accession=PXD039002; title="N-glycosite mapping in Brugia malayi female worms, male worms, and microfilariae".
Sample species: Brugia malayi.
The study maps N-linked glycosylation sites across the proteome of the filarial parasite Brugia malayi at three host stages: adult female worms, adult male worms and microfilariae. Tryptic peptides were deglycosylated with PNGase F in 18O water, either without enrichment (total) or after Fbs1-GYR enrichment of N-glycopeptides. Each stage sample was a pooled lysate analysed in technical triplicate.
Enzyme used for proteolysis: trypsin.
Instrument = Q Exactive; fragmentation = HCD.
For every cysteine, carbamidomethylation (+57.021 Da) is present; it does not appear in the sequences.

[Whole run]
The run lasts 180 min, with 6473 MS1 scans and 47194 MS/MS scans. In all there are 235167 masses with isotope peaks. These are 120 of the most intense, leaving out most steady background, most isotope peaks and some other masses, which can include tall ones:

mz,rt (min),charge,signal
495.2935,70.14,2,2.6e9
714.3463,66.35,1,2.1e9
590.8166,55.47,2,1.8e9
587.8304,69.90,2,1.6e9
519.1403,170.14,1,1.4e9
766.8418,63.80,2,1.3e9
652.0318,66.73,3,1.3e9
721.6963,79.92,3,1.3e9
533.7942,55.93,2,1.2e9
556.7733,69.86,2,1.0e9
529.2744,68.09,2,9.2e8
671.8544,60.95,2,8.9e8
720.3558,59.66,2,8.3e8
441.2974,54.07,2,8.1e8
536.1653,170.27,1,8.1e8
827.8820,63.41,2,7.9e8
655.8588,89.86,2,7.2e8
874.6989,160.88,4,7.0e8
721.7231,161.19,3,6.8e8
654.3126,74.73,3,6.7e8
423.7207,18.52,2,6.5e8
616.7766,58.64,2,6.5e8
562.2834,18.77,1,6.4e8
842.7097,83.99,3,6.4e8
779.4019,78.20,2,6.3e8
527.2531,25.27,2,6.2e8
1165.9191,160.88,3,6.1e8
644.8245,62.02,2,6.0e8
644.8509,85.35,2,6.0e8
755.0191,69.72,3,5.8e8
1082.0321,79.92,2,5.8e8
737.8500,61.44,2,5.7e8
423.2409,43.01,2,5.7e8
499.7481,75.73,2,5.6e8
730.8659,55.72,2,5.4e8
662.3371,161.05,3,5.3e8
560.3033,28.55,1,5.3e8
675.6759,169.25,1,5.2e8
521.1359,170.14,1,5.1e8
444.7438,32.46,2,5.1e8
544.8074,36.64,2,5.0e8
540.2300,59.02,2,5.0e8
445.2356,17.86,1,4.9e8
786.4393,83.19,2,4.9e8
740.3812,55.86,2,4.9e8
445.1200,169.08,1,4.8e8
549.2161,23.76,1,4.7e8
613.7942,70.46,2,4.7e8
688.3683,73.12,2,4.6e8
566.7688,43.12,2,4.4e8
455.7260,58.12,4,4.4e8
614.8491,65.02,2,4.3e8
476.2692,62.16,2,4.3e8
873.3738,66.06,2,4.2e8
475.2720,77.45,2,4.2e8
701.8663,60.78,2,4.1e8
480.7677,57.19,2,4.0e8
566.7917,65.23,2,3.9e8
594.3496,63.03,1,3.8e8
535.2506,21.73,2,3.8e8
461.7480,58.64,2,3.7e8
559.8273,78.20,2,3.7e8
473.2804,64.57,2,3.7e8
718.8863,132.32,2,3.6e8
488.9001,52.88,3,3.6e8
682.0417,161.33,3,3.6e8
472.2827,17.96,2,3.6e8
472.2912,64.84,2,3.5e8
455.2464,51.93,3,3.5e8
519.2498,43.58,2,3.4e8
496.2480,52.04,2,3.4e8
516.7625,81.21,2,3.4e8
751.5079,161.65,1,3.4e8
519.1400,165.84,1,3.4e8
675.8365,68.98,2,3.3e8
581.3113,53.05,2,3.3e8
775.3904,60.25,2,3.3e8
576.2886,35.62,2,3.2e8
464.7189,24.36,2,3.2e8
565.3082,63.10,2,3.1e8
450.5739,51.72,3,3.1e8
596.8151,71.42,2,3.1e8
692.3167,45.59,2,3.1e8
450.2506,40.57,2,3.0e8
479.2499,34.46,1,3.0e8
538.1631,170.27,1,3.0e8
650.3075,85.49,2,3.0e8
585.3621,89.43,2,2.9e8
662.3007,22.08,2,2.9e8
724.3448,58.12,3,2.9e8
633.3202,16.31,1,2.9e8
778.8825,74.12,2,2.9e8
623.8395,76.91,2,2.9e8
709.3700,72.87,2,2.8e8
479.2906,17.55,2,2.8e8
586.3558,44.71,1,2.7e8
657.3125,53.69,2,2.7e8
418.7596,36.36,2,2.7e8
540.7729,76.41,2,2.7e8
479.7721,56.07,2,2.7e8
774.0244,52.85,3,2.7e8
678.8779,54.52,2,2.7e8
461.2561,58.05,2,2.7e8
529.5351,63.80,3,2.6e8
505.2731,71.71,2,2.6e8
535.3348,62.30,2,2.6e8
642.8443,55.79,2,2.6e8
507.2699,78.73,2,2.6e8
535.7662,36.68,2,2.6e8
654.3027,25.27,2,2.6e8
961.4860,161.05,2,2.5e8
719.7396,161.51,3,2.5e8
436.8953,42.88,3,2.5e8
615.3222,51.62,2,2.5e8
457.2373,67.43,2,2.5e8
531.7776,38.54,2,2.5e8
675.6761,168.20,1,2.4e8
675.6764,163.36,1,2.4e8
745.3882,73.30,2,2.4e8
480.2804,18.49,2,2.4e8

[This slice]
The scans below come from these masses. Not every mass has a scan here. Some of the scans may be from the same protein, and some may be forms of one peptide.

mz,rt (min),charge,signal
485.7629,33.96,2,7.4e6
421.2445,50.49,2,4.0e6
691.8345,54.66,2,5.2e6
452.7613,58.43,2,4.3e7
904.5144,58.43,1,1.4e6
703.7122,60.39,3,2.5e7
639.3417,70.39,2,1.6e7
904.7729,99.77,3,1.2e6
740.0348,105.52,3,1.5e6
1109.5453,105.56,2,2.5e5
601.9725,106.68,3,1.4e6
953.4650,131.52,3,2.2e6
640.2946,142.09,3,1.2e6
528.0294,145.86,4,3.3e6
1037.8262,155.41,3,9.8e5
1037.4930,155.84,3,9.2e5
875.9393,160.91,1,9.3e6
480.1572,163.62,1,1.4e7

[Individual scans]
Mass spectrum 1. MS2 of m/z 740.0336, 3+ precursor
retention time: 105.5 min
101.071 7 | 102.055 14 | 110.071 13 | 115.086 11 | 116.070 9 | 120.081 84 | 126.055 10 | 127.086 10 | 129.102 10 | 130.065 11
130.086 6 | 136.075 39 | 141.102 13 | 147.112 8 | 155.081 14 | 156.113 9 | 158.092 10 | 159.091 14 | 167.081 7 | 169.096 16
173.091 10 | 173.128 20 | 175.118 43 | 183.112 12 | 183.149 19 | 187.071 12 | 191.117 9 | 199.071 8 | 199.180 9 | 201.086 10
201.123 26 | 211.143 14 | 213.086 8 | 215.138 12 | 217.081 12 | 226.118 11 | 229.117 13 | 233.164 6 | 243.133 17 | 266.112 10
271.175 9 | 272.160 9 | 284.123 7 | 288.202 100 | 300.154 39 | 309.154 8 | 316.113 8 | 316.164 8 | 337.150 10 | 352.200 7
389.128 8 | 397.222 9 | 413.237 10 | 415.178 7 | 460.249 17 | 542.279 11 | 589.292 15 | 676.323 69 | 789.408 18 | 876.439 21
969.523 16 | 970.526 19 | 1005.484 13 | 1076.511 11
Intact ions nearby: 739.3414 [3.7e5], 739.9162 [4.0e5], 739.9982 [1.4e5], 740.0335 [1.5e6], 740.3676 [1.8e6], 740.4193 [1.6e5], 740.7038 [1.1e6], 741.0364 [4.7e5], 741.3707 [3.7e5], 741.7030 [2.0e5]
Peptide call: ADIIEVEGPAFAESISEGDIR (prob. 0.99)
Protein: Dihydrolipoyllysine-residue succinyltransferase component of 2-oxoglutarate dehydrogenase complex, mitochondrial (bma-dlst-1.2, A0A0H5S9A3)
Fragment matches: 288.20 (y2) | 120.08 (immonium F) | 676.32 (y6) | 175.12 (y1) | 300.15 (b3) | 201.12 (internal SI) | 876.44 (y8) | 173.13 (internal SI-CO) | 789.41 (y7) | 243.13 (internal IE) | 460.25 (y4) | 169.10 (internal PA) | 589.29 (y5) | 102.06 (immonium E) | 155.08 (internal GP) | 141.10 (internal PA-CO) | 229.12 (internal DI) | 1005.48 (y9) | 217.08 (internal ES) | 187.07 (b2) | 215.14 (internal IE-CO) | 183.11 (internal SI-H2O) | 226.12 (internal GPA) | 542.28 (b5) | 1076.51 (y10) | 266.11 (internal EGP-H2O) | 158.09 (y1-NH3) | 413.24 (b4) | 127.09 (internal GP-CO) | 201.09 (internal AE) | 173.09 (internal AE-CO) | 272.16 (a3) | 271.18 (y2-NH3) | 389.13 (internal SEGD) | 316.16 (internal PAF) | 199.07 (internal ES-H2O) | 284.12 (internal EGP) | 415.18 (internal EVEG)

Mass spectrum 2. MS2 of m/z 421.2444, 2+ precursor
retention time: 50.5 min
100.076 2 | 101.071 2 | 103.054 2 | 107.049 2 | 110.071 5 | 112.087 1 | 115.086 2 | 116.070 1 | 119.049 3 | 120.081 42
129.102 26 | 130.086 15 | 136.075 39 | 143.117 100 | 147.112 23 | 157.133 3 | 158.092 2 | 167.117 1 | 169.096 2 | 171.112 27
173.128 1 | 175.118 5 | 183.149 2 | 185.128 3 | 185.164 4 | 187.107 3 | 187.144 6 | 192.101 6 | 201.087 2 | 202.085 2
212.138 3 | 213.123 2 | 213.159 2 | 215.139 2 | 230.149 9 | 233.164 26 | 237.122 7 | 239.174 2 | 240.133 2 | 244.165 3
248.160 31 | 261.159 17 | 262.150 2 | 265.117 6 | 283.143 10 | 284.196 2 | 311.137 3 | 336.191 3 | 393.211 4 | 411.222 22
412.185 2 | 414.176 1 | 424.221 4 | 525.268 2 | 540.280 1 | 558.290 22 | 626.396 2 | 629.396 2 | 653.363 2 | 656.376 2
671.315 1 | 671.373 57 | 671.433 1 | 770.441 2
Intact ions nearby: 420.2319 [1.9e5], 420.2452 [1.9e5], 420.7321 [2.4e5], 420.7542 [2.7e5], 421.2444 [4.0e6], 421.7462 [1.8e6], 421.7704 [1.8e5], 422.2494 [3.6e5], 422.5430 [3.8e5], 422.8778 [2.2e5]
Peptide call: AVLFYTK (prob. 0.99)
Protein: BMA-NAP-1 (Bma-nap-1, A0A0K0J8P5)
Fragment matches: 143.12 (a2) | 671.37 (y5) | 120.08 (immonium F) | 136.08 (immonium Y) | 248.16 (y2) | 171.11 (b2) | 129.10 (y1-H2O) | 233.16 (internal LF-CO) | 147.11 (y1) | 411.22 (y3) | 558.29 (y4) | 261.16 (internal LF) | 130.09 (y1-NH3) | 283.14 (internal FY-CO) | 230.15 (y2-H2O) | 237.12 (internal YT-CO) | 265.12 (internal YT) | 393.21 (y3-H2O) | 185.16 (internal VL-CO) | 424.22 (internal LFY) | 336.19 (y5++) | 311.14 (internal FY) | 412.19 (internal FYT) | 653.36 (y5-H2O) | 770.44 (y6) | 525.27 (internal LFYT) | 284.20 (b3) | 213.16 (internal VL) | 540.28 (y4-H2O)

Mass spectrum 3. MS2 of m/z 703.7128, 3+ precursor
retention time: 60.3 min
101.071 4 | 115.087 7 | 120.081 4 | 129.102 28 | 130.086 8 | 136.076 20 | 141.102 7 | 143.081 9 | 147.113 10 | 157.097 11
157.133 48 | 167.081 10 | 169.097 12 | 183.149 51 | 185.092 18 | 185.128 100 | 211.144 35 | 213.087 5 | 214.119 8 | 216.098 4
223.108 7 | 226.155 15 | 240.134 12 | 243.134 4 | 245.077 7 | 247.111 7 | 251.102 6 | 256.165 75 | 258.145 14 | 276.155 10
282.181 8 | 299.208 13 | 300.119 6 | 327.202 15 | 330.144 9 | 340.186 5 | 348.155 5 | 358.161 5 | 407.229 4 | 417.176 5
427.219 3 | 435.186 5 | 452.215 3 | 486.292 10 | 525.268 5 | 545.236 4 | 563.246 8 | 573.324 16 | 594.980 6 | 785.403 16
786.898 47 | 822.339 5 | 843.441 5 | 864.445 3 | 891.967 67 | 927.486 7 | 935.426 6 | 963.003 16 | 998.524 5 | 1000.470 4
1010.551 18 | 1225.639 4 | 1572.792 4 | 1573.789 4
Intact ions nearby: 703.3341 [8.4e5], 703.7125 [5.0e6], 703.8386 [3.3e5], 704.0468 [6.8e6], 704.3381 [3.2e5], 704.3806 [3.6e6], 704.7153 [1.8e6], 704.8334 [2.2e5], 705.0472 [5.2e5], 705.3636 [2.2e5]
Peptide call: IAAAPLPSYSQPKPDSPIEK (prob. 0.99)
Protein: Dihydrolipoyllysine-residue succinyltransferase component of 2-oxoglutarate dehydrogenase complex, mitochondrial (bma-dlst-1.2, A0A0H5S9A3)
Fragment matches: 185.13 (b2) | 256.17 (b3) | 891.97 (y16++) | 183.15 (internal PL-CO) | 157.13 (a2) | 786.90 (y14++) | 211.14 (internal PL) | 129.10 (y1-H2O) | 136.08 (immonium Y) | 1010.55 (y9) | 185.09 (internal PS) | 963.00 (y18++) | 785.40 (y7) | 573.32 (y5) | 327.20 (b4) | 226.16 (internal PK) | 258.15 (y2-H2O) | 299.21 (a4) | 169.10 (internal AP) | 240.13 (internal AAP) | 157.10 (internal PS-CO) | 276.16 (y2) | 147.11 (y1) | 167.08 (internal PS-H2O) | 486.29 (y4) | 143.08 (internal AA) | 330.14 (internal PSY-H2O) | 282.18 (internal APL) | 130.09 (y1-NH3) | 214.12 (internal AAA) | 563.25 (internal PSYSQ) | 927.49 (y17++) | 115.09 (internal AA-CO) | 141.10 (internal AP-CO) | 223.11 (internal SY-CO) | 300.12 (internal PDS) | 251.10 (internal SY) | 525.27 (internal PKPDS) | 340.19 (internal PIE) | 348.16 (internal PSY) | 998.52 (y19++) | 843.44 (y15++) | 435.19 (internal PSYS) | 213.09 (internal PD) | 1225.64 (y11) | 1573.79 (y14 isotope) | 101.07 (immonium Q) | 216.10 (internal SQ) | 1572.79 (y14) | 243.13 (internal IE) | 427.22 (internal SPIE)

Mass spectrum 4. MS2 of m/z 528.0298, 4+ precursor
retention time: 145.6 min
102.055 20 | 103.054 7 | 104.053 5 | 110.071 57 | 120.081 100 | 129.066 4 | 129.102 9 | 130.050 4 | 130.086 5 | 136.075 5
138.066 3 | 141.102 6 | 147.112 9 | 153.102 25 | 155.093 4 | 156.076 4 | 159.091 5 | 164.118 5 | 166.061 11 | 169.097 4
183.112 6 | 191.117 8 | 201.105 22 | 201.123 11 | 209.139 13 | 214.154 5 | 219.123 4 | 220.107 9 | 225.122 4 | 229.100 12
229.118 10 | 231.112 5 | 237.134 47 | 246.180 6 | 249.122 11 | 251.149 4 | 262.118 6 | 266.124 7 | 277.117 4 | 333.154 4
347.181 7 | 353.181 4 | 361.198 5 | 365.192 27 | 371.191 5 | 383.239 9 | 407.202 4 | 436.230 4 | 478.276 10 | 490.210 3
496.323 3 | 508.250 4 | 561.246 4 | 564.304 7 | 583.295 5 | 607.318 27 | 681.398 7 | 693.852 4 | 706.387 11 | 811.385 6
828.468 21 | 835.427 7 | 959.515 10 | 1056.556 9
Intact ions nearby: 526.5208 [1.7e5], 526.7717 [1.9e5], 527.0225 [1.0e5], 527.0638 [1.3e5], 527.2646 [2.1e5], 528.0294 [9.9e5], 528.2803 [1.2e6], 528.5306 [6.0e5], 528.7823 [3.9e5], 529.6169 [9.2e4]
Peptide call: VHQLEVEFAPMFNALHVK (prob. 0.99)
Protein: BMA-NAP-1 (Bma-nap-1, A0A0K0J8P5)
Fragment matches: 120.08 (immonium F) | 110.07 (immonium H) | 237.13 (b2) | 607.32 (b5) | 365.19 (b3) | 201.11 (internal PM-CO) | 828.47 (y7) | 102.06 (immonium E) | 209.14 (a2) | 229.10 (internal PM) | 706.39 (b6) | 201.12 (internal EV-CO) | 249.12 (internal EF-CO) | 478.28 (b4) | 229.12 (internal EV) | 959.52 (y8) | 147.11 (y1) | 1056.56 (y9) | 383.24 (y3) | 129.10 (y1-H2O) | 835.43 (b7) | 347.18 (b3-H2O) | 564.30 (y10++) | 681.40 (y6) | 266.12 (internal HQ) | 246.18 (y2) | 141.10 (internal AP-CO) | 262.12 (internal FN) | 130.09 (y1-NH3) | 104.05 (immonium M) | 371.19 (internal QLE) | 251.15 (internal LH) | 436.23 (internal NALH) | 169.10 (internal AP) | 219.12 (b2-H2O) | 333.15 (internal FNA) | 561.25 (internal PMFNA) | 277.12 (internal EF) | 353.18 (internal QLE-H2O) | 508.25 (internal HQLE) | 490.21 (internal PMFN) | 496.32 (y4)

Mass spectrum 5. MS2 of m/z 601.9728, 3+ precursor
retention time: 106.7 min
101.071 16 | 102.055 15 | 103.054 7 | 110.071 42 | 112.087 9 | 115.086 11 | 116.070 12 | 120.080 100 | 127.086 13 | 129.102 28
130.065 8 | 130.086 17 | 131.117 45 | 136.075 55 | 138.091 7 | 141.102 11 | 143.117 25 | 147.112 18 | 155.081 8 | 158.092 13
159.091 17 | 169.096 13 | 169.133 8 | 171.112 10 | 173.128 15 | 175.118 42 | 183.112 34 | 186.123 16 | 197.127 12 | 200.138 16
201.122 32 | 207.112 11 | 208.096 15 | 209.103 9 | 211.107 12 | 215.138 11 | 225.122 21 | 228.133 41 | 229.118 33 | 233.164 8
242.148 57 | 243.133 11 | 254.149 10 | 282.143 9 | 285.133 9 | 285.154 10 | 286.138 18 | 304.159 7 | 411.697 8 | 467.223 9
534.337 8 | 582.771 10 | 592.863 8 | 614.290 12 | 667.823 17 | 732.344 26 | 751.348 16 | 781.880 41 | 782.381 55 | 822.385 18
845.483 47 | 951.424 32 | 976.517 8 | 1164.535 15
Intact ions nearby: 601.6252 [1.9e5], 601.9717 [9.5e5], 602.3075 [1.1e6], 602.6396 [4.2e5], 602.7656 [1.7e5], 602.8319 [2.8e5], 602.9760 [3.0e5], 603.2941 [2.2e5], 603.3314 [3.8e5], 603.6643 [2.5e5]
Peptide call: LQVEGINVEAHFYER (prob. 0.99)
Protein: BMA-NAP-1 (Bma-nap-1, A0A0K0J8P5)
Fragment matches: 120.08 (immonium F) | 242.15 (b2) | 136.08 (immonium Y) | 782.38 (y13++ isotope) | 110.07 (immonium H) | 175.12 (y1) | 781.88 (y13++) | 228.13 (internal QV) | 229.12 (internal VE) | 951.42 (y7) | 201.12 (internal VE-CO) | 732.34 (y12++) | 143.12 (internal GI-CO) | 225.12 (b2-NH3) | 822.39 (y6) | 286.14 (internal VEG) | 667.82 (y11++) | 200.14 (internal QV-CO) | 751.35 (y5) | 101.07 (immonium Q) | 102.06 (immonium E) | 1164.54 (y9) | 158.09 (y1-NH3) | 211.11 (internal VE-H2O) | 614.29 (y4) | 171.11 (internal GI) | 285.15 (internal GIN) | 582.77 (y9++) | 209.10 (internal AH) | 285.13 (internal HF) | 467.22 (y3) | 112.09 (immonium R-NH3) | 411.70 (y6++) | 304.16 (y2)

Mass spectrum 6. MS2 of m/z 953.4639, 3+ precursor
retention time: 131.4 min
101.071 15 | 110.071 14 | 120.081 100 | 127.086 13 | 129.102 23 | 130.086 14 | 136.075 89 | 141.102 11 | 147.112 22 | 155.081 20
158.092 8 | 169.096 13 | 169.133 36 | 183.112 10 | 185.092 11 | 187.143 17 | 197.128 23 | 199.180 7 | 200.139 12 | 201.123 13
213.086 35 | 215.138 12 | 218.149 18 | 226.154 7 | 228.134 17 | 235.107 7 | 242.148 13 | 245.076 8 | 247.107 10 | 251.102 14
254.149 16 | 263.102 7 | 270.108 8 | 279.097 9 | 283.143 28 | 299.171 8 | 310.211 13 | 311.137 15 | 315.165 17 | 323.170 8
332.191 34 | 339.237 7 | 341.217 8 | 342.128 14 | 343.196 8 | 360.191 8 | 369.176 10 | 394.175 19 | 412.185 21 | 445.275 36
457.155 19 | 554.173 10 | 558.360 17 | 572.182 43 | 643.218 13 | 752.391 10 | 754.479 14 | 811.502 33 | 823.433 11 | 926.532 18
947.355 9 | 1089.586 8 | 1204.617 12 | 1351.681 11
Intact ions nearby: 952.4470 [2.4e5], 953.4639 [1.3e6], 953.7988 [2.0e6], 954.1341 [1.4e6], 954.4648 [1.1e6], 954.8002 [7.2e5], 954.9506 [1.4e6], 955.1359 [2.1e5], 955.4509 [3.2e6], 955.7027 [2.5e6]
Peptide call: FYTLQVAPDEDDIFDYDGPVIINAK (prob. 0.99)
Protein: BMA-NAP-1 (Bma-nap-1, A0A0K0J8P5)
Fragment matches: 120.08 (immonium F) | 136.08 (immonium Y) | 572.18 (internal PDEDD) | 445.28 (y4) | 169.13 (internal PV-CO) | 213.09 (internal PD) | 332.19 (y3) | 811.50 (y8) | 283.14 (a2) | 197.13 (internal PV) | 129.10 (y1-H2O) | 147.11 (y1) | 412.19 (b3) | 155.08 (internal GP) | 394.18 (b3-H2O) | 457.16 (internal PDED) | 926.53 (y9) | 218.15 (y2) | 315.17 (y3-NH3) | 558.36 (y5) | 228.13 (internal QV) | 187.14 (internal TL-CO) | 254.15 (internal GPV) | 101.07 (immonium Q) | 311.14 (b2) | 251.10 (internal DY-CO) | 754.48 (y7) | 130.09 (y1-NH3) | 342.13 (internal PDE) | 127.09 (internal GP-CO) | 242.15 (internal LQ) | 310.21 (internal PVI) | 169.10 (internal AP) | 201.12 (y2-NH3) | 1204.62 (y11) | 200.14 (y2-H2O) | 215.14 (internal TL) | 185.09 (internal PD-CO) | 823.43 (b7) | 141.10 (internal AP-CO) | 1351.68 (y12) | 752.39 (b6) | 369.18 (internal DGPV) | 279.10 (internal DY) | 245.08 (internal DE) | 341.22 (internal LQV) | 270.11 (internal DGP) | 343.20 (internal TLQ) | 1089.59 (y10) | 299.17 (internal QVA) | 235.11 (internal FD-CO) | 263.10 (internal FD)

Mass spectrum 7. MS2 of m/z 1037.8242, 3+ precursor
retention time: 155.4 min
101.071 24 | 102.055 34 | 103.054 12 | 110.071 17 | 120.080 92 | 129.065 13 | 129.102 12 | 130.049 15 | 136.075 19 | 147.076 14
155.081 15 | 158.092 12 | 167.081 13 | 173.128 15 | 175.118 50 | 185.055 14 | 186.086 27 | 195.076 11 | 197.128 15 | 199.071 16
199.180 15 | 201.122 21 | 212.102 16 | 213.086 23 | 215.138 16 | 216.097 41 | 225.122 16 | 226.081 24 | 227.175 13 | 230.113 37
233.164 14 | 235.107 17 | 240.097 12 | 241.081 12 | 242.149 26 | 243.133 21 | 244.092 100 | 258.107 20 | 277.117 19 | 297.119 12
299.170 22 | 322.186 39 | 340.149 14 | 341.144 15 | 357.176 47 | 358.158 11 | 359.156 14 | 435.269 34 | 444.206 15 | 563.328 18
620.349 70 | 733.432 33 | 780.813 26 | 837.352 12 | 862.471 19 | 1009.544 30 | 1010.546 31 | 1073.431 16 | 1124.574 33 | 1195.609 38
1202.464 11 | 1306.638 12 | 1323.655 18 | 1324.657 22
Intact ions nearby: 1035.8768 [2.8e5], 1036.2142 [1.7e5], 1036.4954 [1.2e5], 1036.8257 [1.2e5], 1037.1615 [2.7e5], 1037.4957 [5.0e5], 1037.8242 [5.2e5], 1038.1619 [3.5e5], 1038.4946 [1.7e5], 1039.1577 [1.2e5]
Peptide call: NEISGNDDDIETQELLQADFEIGQLFR picked at isotope +2 (prob. 0.95)
Protein: BMA-NAP-1 (Bma-nap-1, A0A0K0J8P5)
Fragment matches: 244.09 (b2) | 120.08 (immonium F) | 620.35 (y5) | 175.12 (y1) | 357.18 (b3) | 216.10 (a2) | 322.19 (y2) | 1195.61 (y10) | 230.11 (internal TQ) | 435.27 (y3) | 102.06 (immonium E) | 733.43 (y6) | 1124.57 (y9) | 1010.55 (y8 isotope) | 1009.54 (y8) | 186.09 (internal GQ) | 242.15 (internal LQ) | 226.08 (b2-H2O) | 101.07 (immonium Q) | 299.17 (internal IGQ) | 1324.66 (y11 isotope) | 243.13 (internal EI) | 201.12 (internal IS) | 258.11 (internal QE) | 277.12 (internal FE) | 862.47 (y7) | 1323.66 (y11) | 563.33 (y4) | 212.10 (internal TQ-H2O) | 225.12 (internal EI-H2O) | 1073.43 (b10) | 215.14 (internal EI-CO) | 341.14 (internal ETQ-H2O) | 199.18 (internal LL-CO) | 444.21 (b4) | 173.13 (internal IS-CO) | 359.16 (internal ETQ) | 340.15 (b3-NH3) | 227.18 (internal LL) | 158.09 (y1-NH3) | 240.10 (internal QE-H2O) | 1306.64 (y11-NH3) | 358.16 (internal DIE) | 1202.46 (b11)

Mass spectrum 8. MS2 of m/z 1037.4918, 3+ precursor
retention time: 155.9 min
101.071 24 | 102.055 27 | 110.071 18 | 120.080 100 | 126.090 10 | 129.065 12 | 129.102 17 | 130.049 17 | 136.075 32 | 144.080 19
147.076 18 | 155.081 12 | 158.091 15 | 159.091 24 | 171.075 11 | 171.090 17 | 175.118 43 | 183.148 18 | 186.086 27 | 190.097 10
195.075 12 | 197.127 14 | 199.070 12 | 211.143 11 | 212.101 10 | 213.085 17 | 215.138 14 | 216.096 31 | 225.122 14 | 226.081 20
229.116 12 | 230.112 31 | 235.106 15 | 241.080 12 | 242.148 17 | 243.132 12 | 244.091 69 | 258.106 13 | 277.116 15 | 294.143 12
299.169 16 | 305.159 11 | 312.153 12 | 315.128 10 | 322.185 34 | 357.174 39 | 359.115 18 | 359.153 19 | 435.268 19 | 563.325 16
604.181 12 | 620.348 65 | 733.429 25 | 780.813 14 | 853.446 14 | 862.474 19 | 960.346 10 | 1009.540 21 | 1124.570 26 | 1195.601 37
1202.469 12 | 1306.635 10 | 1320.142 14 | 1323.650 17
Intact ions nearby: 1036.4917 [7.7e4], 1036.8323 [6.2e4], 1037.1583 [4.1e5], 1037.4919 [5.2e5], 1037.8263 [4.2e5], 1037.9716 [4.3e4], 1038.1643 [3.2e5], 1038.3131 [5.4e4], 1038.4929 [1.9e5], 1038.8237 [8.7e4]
Peptide call: NEISGNDDDIETQELLQADFEIGQLFR picked at isotope +1 (prob. 0.99)
Protein: BMA-NAP-1 (Bma-nap-1, A0A0K0J8P5)
Fragment matches: 120.08 (immonium F) | 244.09 (b2) | 620.35 (y5) | 175.12 (y1) | 357.17 (b3) | 1195.60 (y10) | 322.19 (y2) | 230.11 (internal TQ) | 216.10 (a2) | 102.06 (immonium E) | 186.09 (internal GQ) | 1124.57 (y9) | 733.43 (y6) | 101.07 (immonium Q) | 1009.54 (y8) | 226.08 (b2-H2O) | 862.47 (y7) | 435.27 (y3) | 359.15 (internal ETQ) | 242.15 (internal LQ) | 1323.65 (y11) | 299.17 (internal IGQ) | 563.33 (y4) | 158.09 (y1-NH3) | 277.12 (internal FE) | 225.12 (internal EI-H2O) | 215.14 (internal EI-CO) | 258.11 (internal QE) | 1202.47 (b11) | 243.13 (internal EI) | 229.12 (internal DI) | 305.16 (y2-NH3) | 212.10 (internal TQ-H2O) | 1306.64 (y11-NH3) | 960.35 (b9) | 315.13 (internal QAD)

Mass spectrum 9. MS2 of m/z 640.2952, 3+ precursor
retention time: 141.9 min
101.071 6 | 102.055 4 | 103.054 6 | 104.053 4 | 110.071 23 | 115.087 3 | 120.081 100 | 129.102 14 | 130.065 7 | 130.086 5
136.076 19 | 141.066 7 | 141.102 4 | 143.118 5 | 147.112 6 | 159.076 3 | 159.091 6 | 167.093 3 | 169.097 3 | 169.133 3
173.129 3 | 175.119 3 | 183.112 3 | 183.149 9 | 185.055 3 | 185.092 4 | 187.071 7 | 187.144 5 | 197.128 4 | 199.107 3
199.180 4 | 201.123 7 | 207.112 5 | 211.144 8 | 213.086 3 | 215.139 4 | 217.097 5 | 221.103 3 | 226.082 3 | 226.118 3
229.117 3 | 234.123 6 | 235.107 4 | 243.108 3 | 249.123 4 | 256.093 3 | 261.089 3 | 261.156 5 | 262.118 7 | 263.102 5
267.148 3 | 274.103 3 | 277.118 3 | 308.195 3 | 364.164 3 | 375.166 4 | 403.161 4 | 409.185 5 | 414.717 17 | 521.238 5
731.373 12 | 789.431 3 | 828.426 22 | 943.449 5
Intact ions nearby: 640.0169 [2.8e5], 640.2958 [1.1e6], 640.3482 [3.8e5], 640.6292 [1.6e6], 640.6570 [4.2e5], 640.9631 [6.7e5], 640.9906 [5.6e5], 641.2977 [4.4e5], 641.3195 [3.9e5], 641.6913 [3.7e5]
Peptide call: ADSFFNFFDPPLMENK (prob. 0.99)
Protein: BMA-NAP-1 (Bma-nap-1, A0A0K0J8P5)
Fragment matches: 120.08 (immonium F) | 828.43 (y7) | 414.72 (y7++) | 129.10 (y1-H2O) | 731.37 (y6) | 183.15 (internal PL-CO) | 211.14 (internal PL) | 262.12 (internal FN) | 187.07 (b2) | 234.12 (internal FN-CO) | 147.11 (y1) | 261.16 (y2) | 207.11 (internal SF-CO) | 263.10 (internal FD) | 130.09 (y1-NH3) | 943.45 (y8) | 521.24 (y4) | 217.10 (internal SF-H2O) | 409.19 (internal FFN) | 235.11 (internal SF) | 104.05 (immonium M) | 102.06 (immonium E) | 185.09 (internal DP-CO) | 403.16 (b4-H2O) | 213.09 (internal DP) | 159.08 (a2) | 261.09 (internal ME) | 274.10 (b3) | 308.20 (internal PPL) | 256.09 (b3-H2O)

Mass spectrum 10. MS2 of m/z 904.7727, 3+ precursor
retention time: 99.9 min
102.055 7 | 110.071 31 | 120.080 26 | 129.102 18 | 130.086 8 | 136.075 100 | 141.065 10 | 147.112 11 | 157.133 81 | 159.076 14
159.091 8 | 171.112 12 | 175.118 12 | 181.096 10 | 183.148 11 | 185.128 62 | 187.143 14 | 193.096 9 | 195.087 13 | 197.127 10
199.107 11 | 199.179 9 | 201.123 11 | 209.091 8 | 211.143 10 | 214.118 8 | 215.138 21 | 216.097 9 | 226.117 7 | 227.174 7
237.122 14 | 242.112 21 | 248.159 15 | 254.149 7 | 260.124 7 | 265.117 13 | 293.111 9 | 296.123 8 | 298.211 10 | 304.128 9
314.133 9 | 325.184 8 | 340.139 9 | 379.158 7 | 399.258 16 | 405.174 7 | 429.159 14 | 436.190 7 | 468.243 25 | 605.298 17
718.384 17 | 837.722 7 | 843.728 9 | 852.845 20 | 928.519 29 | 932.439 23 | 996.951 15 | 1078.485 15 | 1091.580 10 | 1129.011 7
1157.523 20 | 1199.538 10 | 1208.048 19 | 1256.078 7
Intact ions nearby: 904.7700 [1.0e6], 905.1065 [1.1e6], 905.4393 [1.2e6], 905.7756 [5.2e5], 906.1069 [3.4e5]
Peptide call: AIITGTYEPTDDETNYPILHGYTK (prob. 0.99)
Protein: BMA-NAP-1 (Bma-nap-1, A0A0K0J8P5)
Fragment matches: 136.08 (immonium Y) | 157.13 (a2) | 185.13 (b2) | 110.07 (immonium H) | 928.52 (y8) | 468.24 (y4) | 932.44 (y16++) | 215.14 (internal IT) | 242.11 (internal TGT-H2O) | 1157.52 (y20++) | 1208.05 (y21++) | 129.10 (y1-H2O) | 605.30 (y5) | 718.38 (y6) | 399.26 (b4) | 1078.49 (y18++) | 996.95 (y17++) | 248.16 (y2) | 429.16 (internal PTDD) | 187.14 (internal IT-CO) | 237.12 (internal TY-CO) | 159.08 (internal TG) | 265.12 (internal TY) | 195.09 (internal HG) | 171.11 (internal PT-CO) | 199.11 (internal PT) | 183.15 (internal PI-CO) | 147.11 (y1) | 1199.54 (y21-NH3++) | 298.21 (b3) | 197.13 (internal IT-H2O) | 211.14 (internal PI) | 181.10 (internal PT-H2O) | 1091.58 (y9) | 141.07 (internal TG-H2O) | 293.11 (internal YE) | 314.13 (internal PTD) | 216.10 (internal TN) | 199.18 (internal II-CO) | 296.12 (internal PTD-H2O) | 130.09 (y1-NH3) | 1256.08 (y22-NH3++) | 260.12 (internal TGT) | 1129.01 (y19++) | 227.17 (internal II) | 379.16 (internal TNY) | 102.06 (immonium E)

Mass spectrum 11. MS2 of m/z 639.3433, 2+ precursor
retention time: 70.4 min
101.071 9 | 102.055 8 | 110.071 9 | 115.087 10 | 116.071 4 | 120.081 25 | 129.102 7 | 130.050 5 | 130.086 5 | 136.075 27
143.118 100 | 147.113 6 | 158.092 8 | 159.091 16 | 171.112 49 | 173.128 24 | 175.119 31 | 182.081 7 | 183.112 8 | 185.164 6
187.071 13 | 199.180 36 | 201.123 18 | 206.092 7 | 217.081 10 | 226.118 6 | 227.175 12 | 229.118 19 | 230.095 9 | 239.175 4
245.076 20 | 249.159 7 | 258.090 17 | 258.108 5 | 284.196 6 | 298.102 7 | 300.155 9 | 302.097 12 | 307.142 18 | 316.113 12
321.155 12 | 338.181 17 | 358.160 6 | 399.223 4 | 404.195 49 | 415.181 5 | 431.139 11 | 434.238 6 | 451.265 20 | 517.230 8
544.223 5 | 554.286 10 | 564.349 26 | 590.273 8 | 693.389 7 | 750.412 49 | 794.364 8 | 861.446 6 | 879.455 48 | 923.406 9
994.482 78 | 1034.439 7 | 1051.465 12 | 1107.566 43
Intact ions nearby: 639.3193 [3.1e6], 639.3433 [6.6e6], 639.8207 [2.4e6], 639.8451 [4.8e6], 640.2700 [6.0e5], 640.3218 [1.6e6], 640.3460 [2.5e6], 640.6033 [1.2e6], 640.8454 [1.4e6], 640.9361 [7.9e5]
Peptide call: AVIDEGEILYR (prob. 0.99)
Protein: Dihydrolipoyllysine-residue succinyltransferase component of 2-oxoglutarate dehydrogenase complex, mitochondrial (bma-dlst-1.2, A0A0H5S9A3)
Fragment matches: 143.12 (a2) | 994.48 (y8) | 750.41 (y6) | 171.11 (b2) | 879.46 (y7) | 1107.57 (y9) | 199.18 (internal IL-CO) | 175.12 (y1) | 136.08 (immonium Y) | 564.35 (y4) | 245.08 (internal DE) | 451.27 (y3) | 229.12 (internal ID) | 201.12 (internal ID-CO) | 338.18 (y2) | 187.07 (internal EG) | 302.10 (internal DEG) | 227.18 (internal IL) | 316.11 (internal EGE) | 321.16 (y2-NH3) | 431.14 (internal DEGE) | 217.08 (internal DE-CO) | 554.29 (y9++) | 300.16 (internal GEI) | 158.09 (y1-NH3) | 102.06 (immonium E) | 298.10 (internal EGE-H2O) | 693.39 (y5) | 284.20 (b3) | 861.45 (y7-H2O) | 358.16 (internal IDE) | 434.24 (y3-NH3) | 415.18 (internal IDEG) | 399.22 (b4)

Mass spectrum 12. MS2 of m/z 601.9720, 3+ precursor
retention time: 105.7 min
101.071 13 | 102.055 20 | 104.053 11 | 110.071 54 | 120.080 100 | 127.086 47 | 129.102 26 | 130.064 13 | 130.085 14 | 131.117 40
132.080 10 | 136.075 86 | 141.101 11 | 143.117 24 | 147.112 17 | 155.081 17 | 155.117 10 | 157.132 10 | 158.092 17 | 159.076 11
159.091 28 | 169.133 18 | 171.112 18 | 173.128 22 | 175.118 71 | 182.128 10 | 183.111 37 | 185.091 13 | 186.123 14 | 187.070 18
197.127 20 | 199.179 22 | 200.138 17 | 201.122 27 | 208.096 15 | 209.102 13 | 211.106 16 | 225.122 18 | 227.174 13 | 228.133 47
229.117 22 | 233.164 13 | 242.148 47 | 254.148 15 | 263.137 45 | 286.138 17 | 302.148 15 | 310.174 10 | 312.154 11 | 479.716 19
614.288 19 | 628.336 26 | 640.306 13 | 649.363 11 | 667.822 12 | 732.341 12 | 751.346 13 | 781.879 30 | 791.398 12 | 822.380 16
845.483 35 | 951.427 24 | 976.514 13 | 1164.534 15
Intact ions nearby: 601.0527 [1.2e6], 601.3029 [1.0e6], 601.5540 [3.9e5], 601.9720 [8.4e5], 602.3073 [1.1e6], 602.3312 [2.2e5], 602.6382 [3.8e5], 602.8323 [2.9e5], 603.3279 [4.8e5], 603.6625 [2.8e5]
The same precursor as scan 5. The peaks in common include scan 5's y4, y5, y6, y7, y9, y11++, y12++ and y13++.
Peptide call: LQVEGINVEAHFYER (prob. 0.99)
Protein: BMA-NAP-1 (Bma-nap-1, A0A0K0J8P5)
Fragment matches: 120.08 (immonium F) | 136.08 (immonium Y) | 175.12 (y1) | 110.07 (immonium H) | 242.15 (b2) | 781.88 (y13++) | 951.43 (y7) | 102.06 (immonium E) | 614.29 (y4) | 225.12 (b2-NH3) | 158.09 (y1-NH3) | 286.14 (internal VEG) | 822.38 (y6) | 1164.53 (y9) | 101.07 (immonium Q) | 751.35 (y5) | 667.82 (y11++) | 732.34 (y12++)

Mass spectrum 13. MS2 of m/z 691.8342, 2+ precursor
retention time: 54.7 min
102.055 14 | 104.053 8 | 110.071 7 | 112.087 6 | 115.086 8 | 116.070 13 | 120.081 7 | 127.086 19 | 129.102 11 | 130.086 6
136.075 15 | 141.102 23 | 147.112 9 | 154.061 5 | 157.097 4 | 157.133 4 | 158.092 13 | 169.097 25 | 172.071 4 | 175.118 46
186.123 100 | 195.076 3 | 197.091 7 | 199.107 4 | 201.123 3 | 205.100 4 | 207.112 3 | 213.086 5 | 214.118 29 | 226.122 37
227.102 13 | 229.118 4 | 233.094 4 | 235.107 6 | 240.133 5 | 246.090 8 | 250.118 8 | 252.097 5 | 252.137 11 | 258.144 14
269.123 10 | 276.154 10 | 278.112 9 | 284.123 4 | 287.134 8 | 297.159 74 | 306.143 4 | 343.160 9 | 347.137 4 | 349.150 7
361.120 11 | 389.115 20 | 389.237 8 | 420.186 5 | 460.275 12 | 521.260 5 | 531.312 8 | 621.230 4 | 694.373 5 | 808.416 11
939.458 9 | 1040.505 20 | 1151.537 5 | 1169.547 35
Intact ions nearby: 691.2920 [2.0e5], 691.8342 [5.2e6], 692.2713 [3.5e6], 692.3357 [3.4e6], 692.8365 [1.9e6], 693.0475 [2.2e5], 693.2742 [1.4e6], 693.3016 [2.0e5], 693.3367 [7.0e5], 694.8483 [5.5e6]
Peptide call: NVETMNYAAIEK (prob. 0.99)
Protein: Dihydrolipoyllysine-residue succinyltransferase component of 2-oxoglutarate dehydrogenase complex, mitochondrial (bma-dlst-1.2, A0A0H5S9A3)
Fragment matches: 186.12 (a2) | 1169.55 (y10) | 214.12 (b2) | 1040.51 (y9) | 136.08 (immonium Y) | 258.14 (y2-H2O) | 102.06 (immonium E) | 460.28 (y4) | 129.10 (y1-H2O) | 808.42 (y7) | 276.15 (y2) | 343.16 (b3) | 147.11 (y1) | 939.46 (y8) | 531.31 (y5) | 104.05 (immonium M) | 389.24 (y3) | 197.09 (b2-NH3) | 349.15 (internal NYA) | 130.09 (y1-NH3) | 420.19 (internal NYAA) | 694.37 (y6) | 1151.54 (y10-H2O) | 347.14 (internal TMN) | 306.14 (internal YAA)

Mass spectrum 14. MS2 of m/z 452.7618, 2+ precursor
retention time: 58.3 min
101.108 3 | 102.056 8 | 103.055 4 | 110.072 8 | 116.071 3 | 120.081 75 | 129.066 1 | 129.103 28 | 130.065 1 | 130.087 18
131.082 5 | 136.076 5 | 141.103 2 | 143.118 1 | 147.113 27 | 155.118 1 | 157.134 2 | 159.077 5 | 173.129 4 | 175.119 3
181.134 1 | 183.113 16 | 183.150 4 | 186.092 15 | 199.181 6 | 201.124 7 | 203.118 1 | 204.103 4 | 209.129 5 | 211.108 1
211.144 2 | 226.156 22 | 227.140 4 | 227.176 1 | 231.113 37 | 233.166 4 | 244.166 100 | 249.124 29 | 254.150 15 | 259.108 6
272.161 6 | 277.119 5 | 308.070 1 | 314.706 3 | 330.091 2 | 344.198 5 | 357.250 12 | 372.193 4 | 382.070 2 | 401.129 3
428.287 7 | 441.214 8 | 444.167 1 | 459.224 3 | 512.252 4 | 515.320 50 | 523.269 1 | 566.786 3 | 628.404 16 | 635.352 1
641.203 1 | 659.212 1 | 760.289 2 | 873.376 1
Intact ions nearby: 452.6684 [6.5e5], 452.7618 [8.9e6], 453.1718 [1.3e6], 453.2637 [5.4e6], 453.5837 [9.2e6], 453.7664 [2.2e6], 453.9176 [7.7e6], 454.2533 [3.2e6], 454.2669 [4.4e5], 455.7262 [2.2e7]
Peptide call: EFISALPK (prob. 0.99)
Protein: BMA-NAP-1 (Bma-nap-1, A0A0K0J8P5)
Fragment matches: 244.17 (y2) | 120.08 (immonium F) | 515.32 (y5) | 249.12 (a2) | 129.10 (y1-H2O) | 147.11 (y1) | 226.16 (y2-H2O) | 130.09 (y1-NH3) | 183.11 (internal IS-H2O) | 628.40 (y6) | 254.15 (internal ISA-H2O) | 357.25 (y3) | 102.06 (a1) | 201.12 (internal IS) | 428.29 (y4) | 272.16 (internal ISA) | 259.11 (b2-H2O) | 277.12 (b2) | 131.08 (internal SA-CO) | 159.08 (internal SA) | 227.14 (y2-NH3) | 173.13 (internal IS-CO) | 372.19 (b3-H2O) | 183.15 (internal LP-CO) | 101.11 (immonium K) | 314.71 (y6++) | 459.22 (b4-H2O) | 211.14 (internal LP)

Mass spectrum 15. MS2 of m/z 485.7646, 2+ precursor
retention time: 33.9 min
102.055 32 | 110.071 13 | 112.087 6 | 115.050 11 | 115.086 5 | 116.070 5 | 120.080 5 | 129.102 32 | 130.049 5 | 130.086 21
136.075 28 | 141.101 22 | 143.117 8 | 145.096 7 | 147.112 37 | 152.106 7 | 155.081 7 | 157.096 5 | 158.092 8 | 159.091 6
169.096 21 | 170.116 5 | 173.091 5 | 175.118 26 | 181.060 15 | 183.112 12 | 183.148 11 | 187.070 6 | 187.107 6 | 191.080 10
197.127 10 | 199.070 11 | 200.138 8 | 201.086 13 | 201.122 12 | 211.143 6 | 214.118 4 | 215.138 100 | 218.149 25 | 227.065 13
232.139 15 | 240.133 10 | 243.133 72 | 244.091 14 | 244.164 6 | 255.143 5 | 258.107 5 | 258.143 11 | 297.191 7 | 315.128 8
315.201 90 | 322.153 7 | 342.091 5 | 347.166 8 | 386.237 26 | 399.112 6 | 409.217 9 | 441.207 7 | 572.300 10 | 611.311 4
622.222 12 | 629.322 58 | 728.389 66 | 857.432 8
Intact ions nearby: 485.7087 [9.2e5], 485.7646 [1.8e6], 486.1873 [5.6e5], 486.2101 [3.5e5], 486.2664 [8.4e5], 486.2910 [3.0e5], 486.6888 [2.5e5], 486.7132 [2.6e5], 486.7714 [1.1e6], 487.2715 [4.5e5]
Peptide call: LEVGGEAPAK (prob. 0.99)
Protein: Dihydrolipoyllysine-residue succinyltransferase component of 2-oxoglutarate dehydrogenase complex, mitochondrial (bma-dlst-1.2, A0A0H5S9A3)
Fragment matches: 215.14 (a2) | 315.20 (y3) | 243.13 (b2) | 728.39 (y8) | 629.32 (y7) | 147.11 (y1) | 129.10 (y1-H2O) | 102.06 (immonium E) | 386.24 (y4) | 218.15 (y2) | 141.10 (internal AP-CO) | 169.10 (internal AP) | 130.09 (y1-NH3) | 244.09 (internal GGE) | 201.09 (internal EA) | 201.12 (y2-NH3) | 258.14 (y5++) | 115.05 (internal GG) | 572.30 (y6) | 240.13 (internal APA) | 857.43 (y9) | 200.14 (y2-H2O) | 315.13 (internal GGEA) | 297.19 (y3-H2O) | 187.07 (internal GE) | 157.10 (internal VG) | 258.11 (internal GEA) | 173.09 (internal EA-CO) | 611.31 (y7-H2O) | 214.12 (internal VGG)

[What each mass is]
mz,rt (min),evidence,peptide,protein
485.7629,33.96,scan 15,LEVGGEAPAK,bma-dlst-1.2
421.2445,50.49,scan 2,AVLFYTK,Bma-nap-1
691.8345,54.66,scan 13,NVETMNYAAIEK,bma-dlst-1.2
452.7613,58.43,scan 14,EFISALPK,Bma-nap-1
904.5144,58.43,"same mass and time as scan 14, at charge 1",EFISALPK,Bma-nap-1
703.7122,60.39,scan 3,IAAAPLPSYSQPKPDSPIEK,bma-dlst-1.2
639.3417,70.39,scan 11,AVIDEGEILYR,bma-dlst-1.2
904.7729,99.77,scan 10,AIITGTYEPTDDETNYPILHGYTK,Bma-nap-1
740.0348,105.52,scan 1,ADIIEVEGPAFAESISEGDIR,bma-dlst-1.2
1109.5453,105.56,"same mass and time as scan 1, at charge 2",ADIIEVEGPAFAESISEGDIR,bma-dlst-1.2
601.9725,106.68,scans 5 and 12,LQVEGINVEAHFYER,Bma-nap-1
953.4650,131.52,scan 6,FYTLQVAPDEDDIFDYDGPVIINAK,Bma-nap-1
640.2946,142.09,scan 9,ADSFFNFFDPPLMENK,Bma-nap-1
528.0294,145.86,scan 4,VHQLEVEFAPMFNALHVK,Bma-nap-1
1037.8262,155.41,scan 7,NEISGNDDDIETQELLQADFEIGQLFR picked at isotope +2,Bma-nap-1
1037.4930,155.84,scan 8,NEISGNDDDIETQELLQADFEIGQLFR picked at isotope +1,Bma-nap-1
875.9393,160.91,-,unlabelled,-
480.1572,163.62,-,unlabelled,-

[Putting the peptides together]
- Scans 1, 3, 11, 13 and 15: 5 peptides of Dihydrolipoyllysine-residue succinyltransferase component of 2-oxoglutarate dehydrogenase complex, mitochondrial (bma-dlst-1.2, A0A0H5S9A3). These scans cover residues 71-91, 146-155, 196-215, 309-319 and 341-352 of its 460 residues.
- Scans 2, 4, 5, 6, 7, 8, 9, 10, 12 and 14: 8 peptides of BMA-NAP-1 (Bma-nap-1, A0A0K0J8P5). These scans cover residues 21-28, 40-72, 75-98, 182-206, 243-285 and 292-298 of its 327 residues.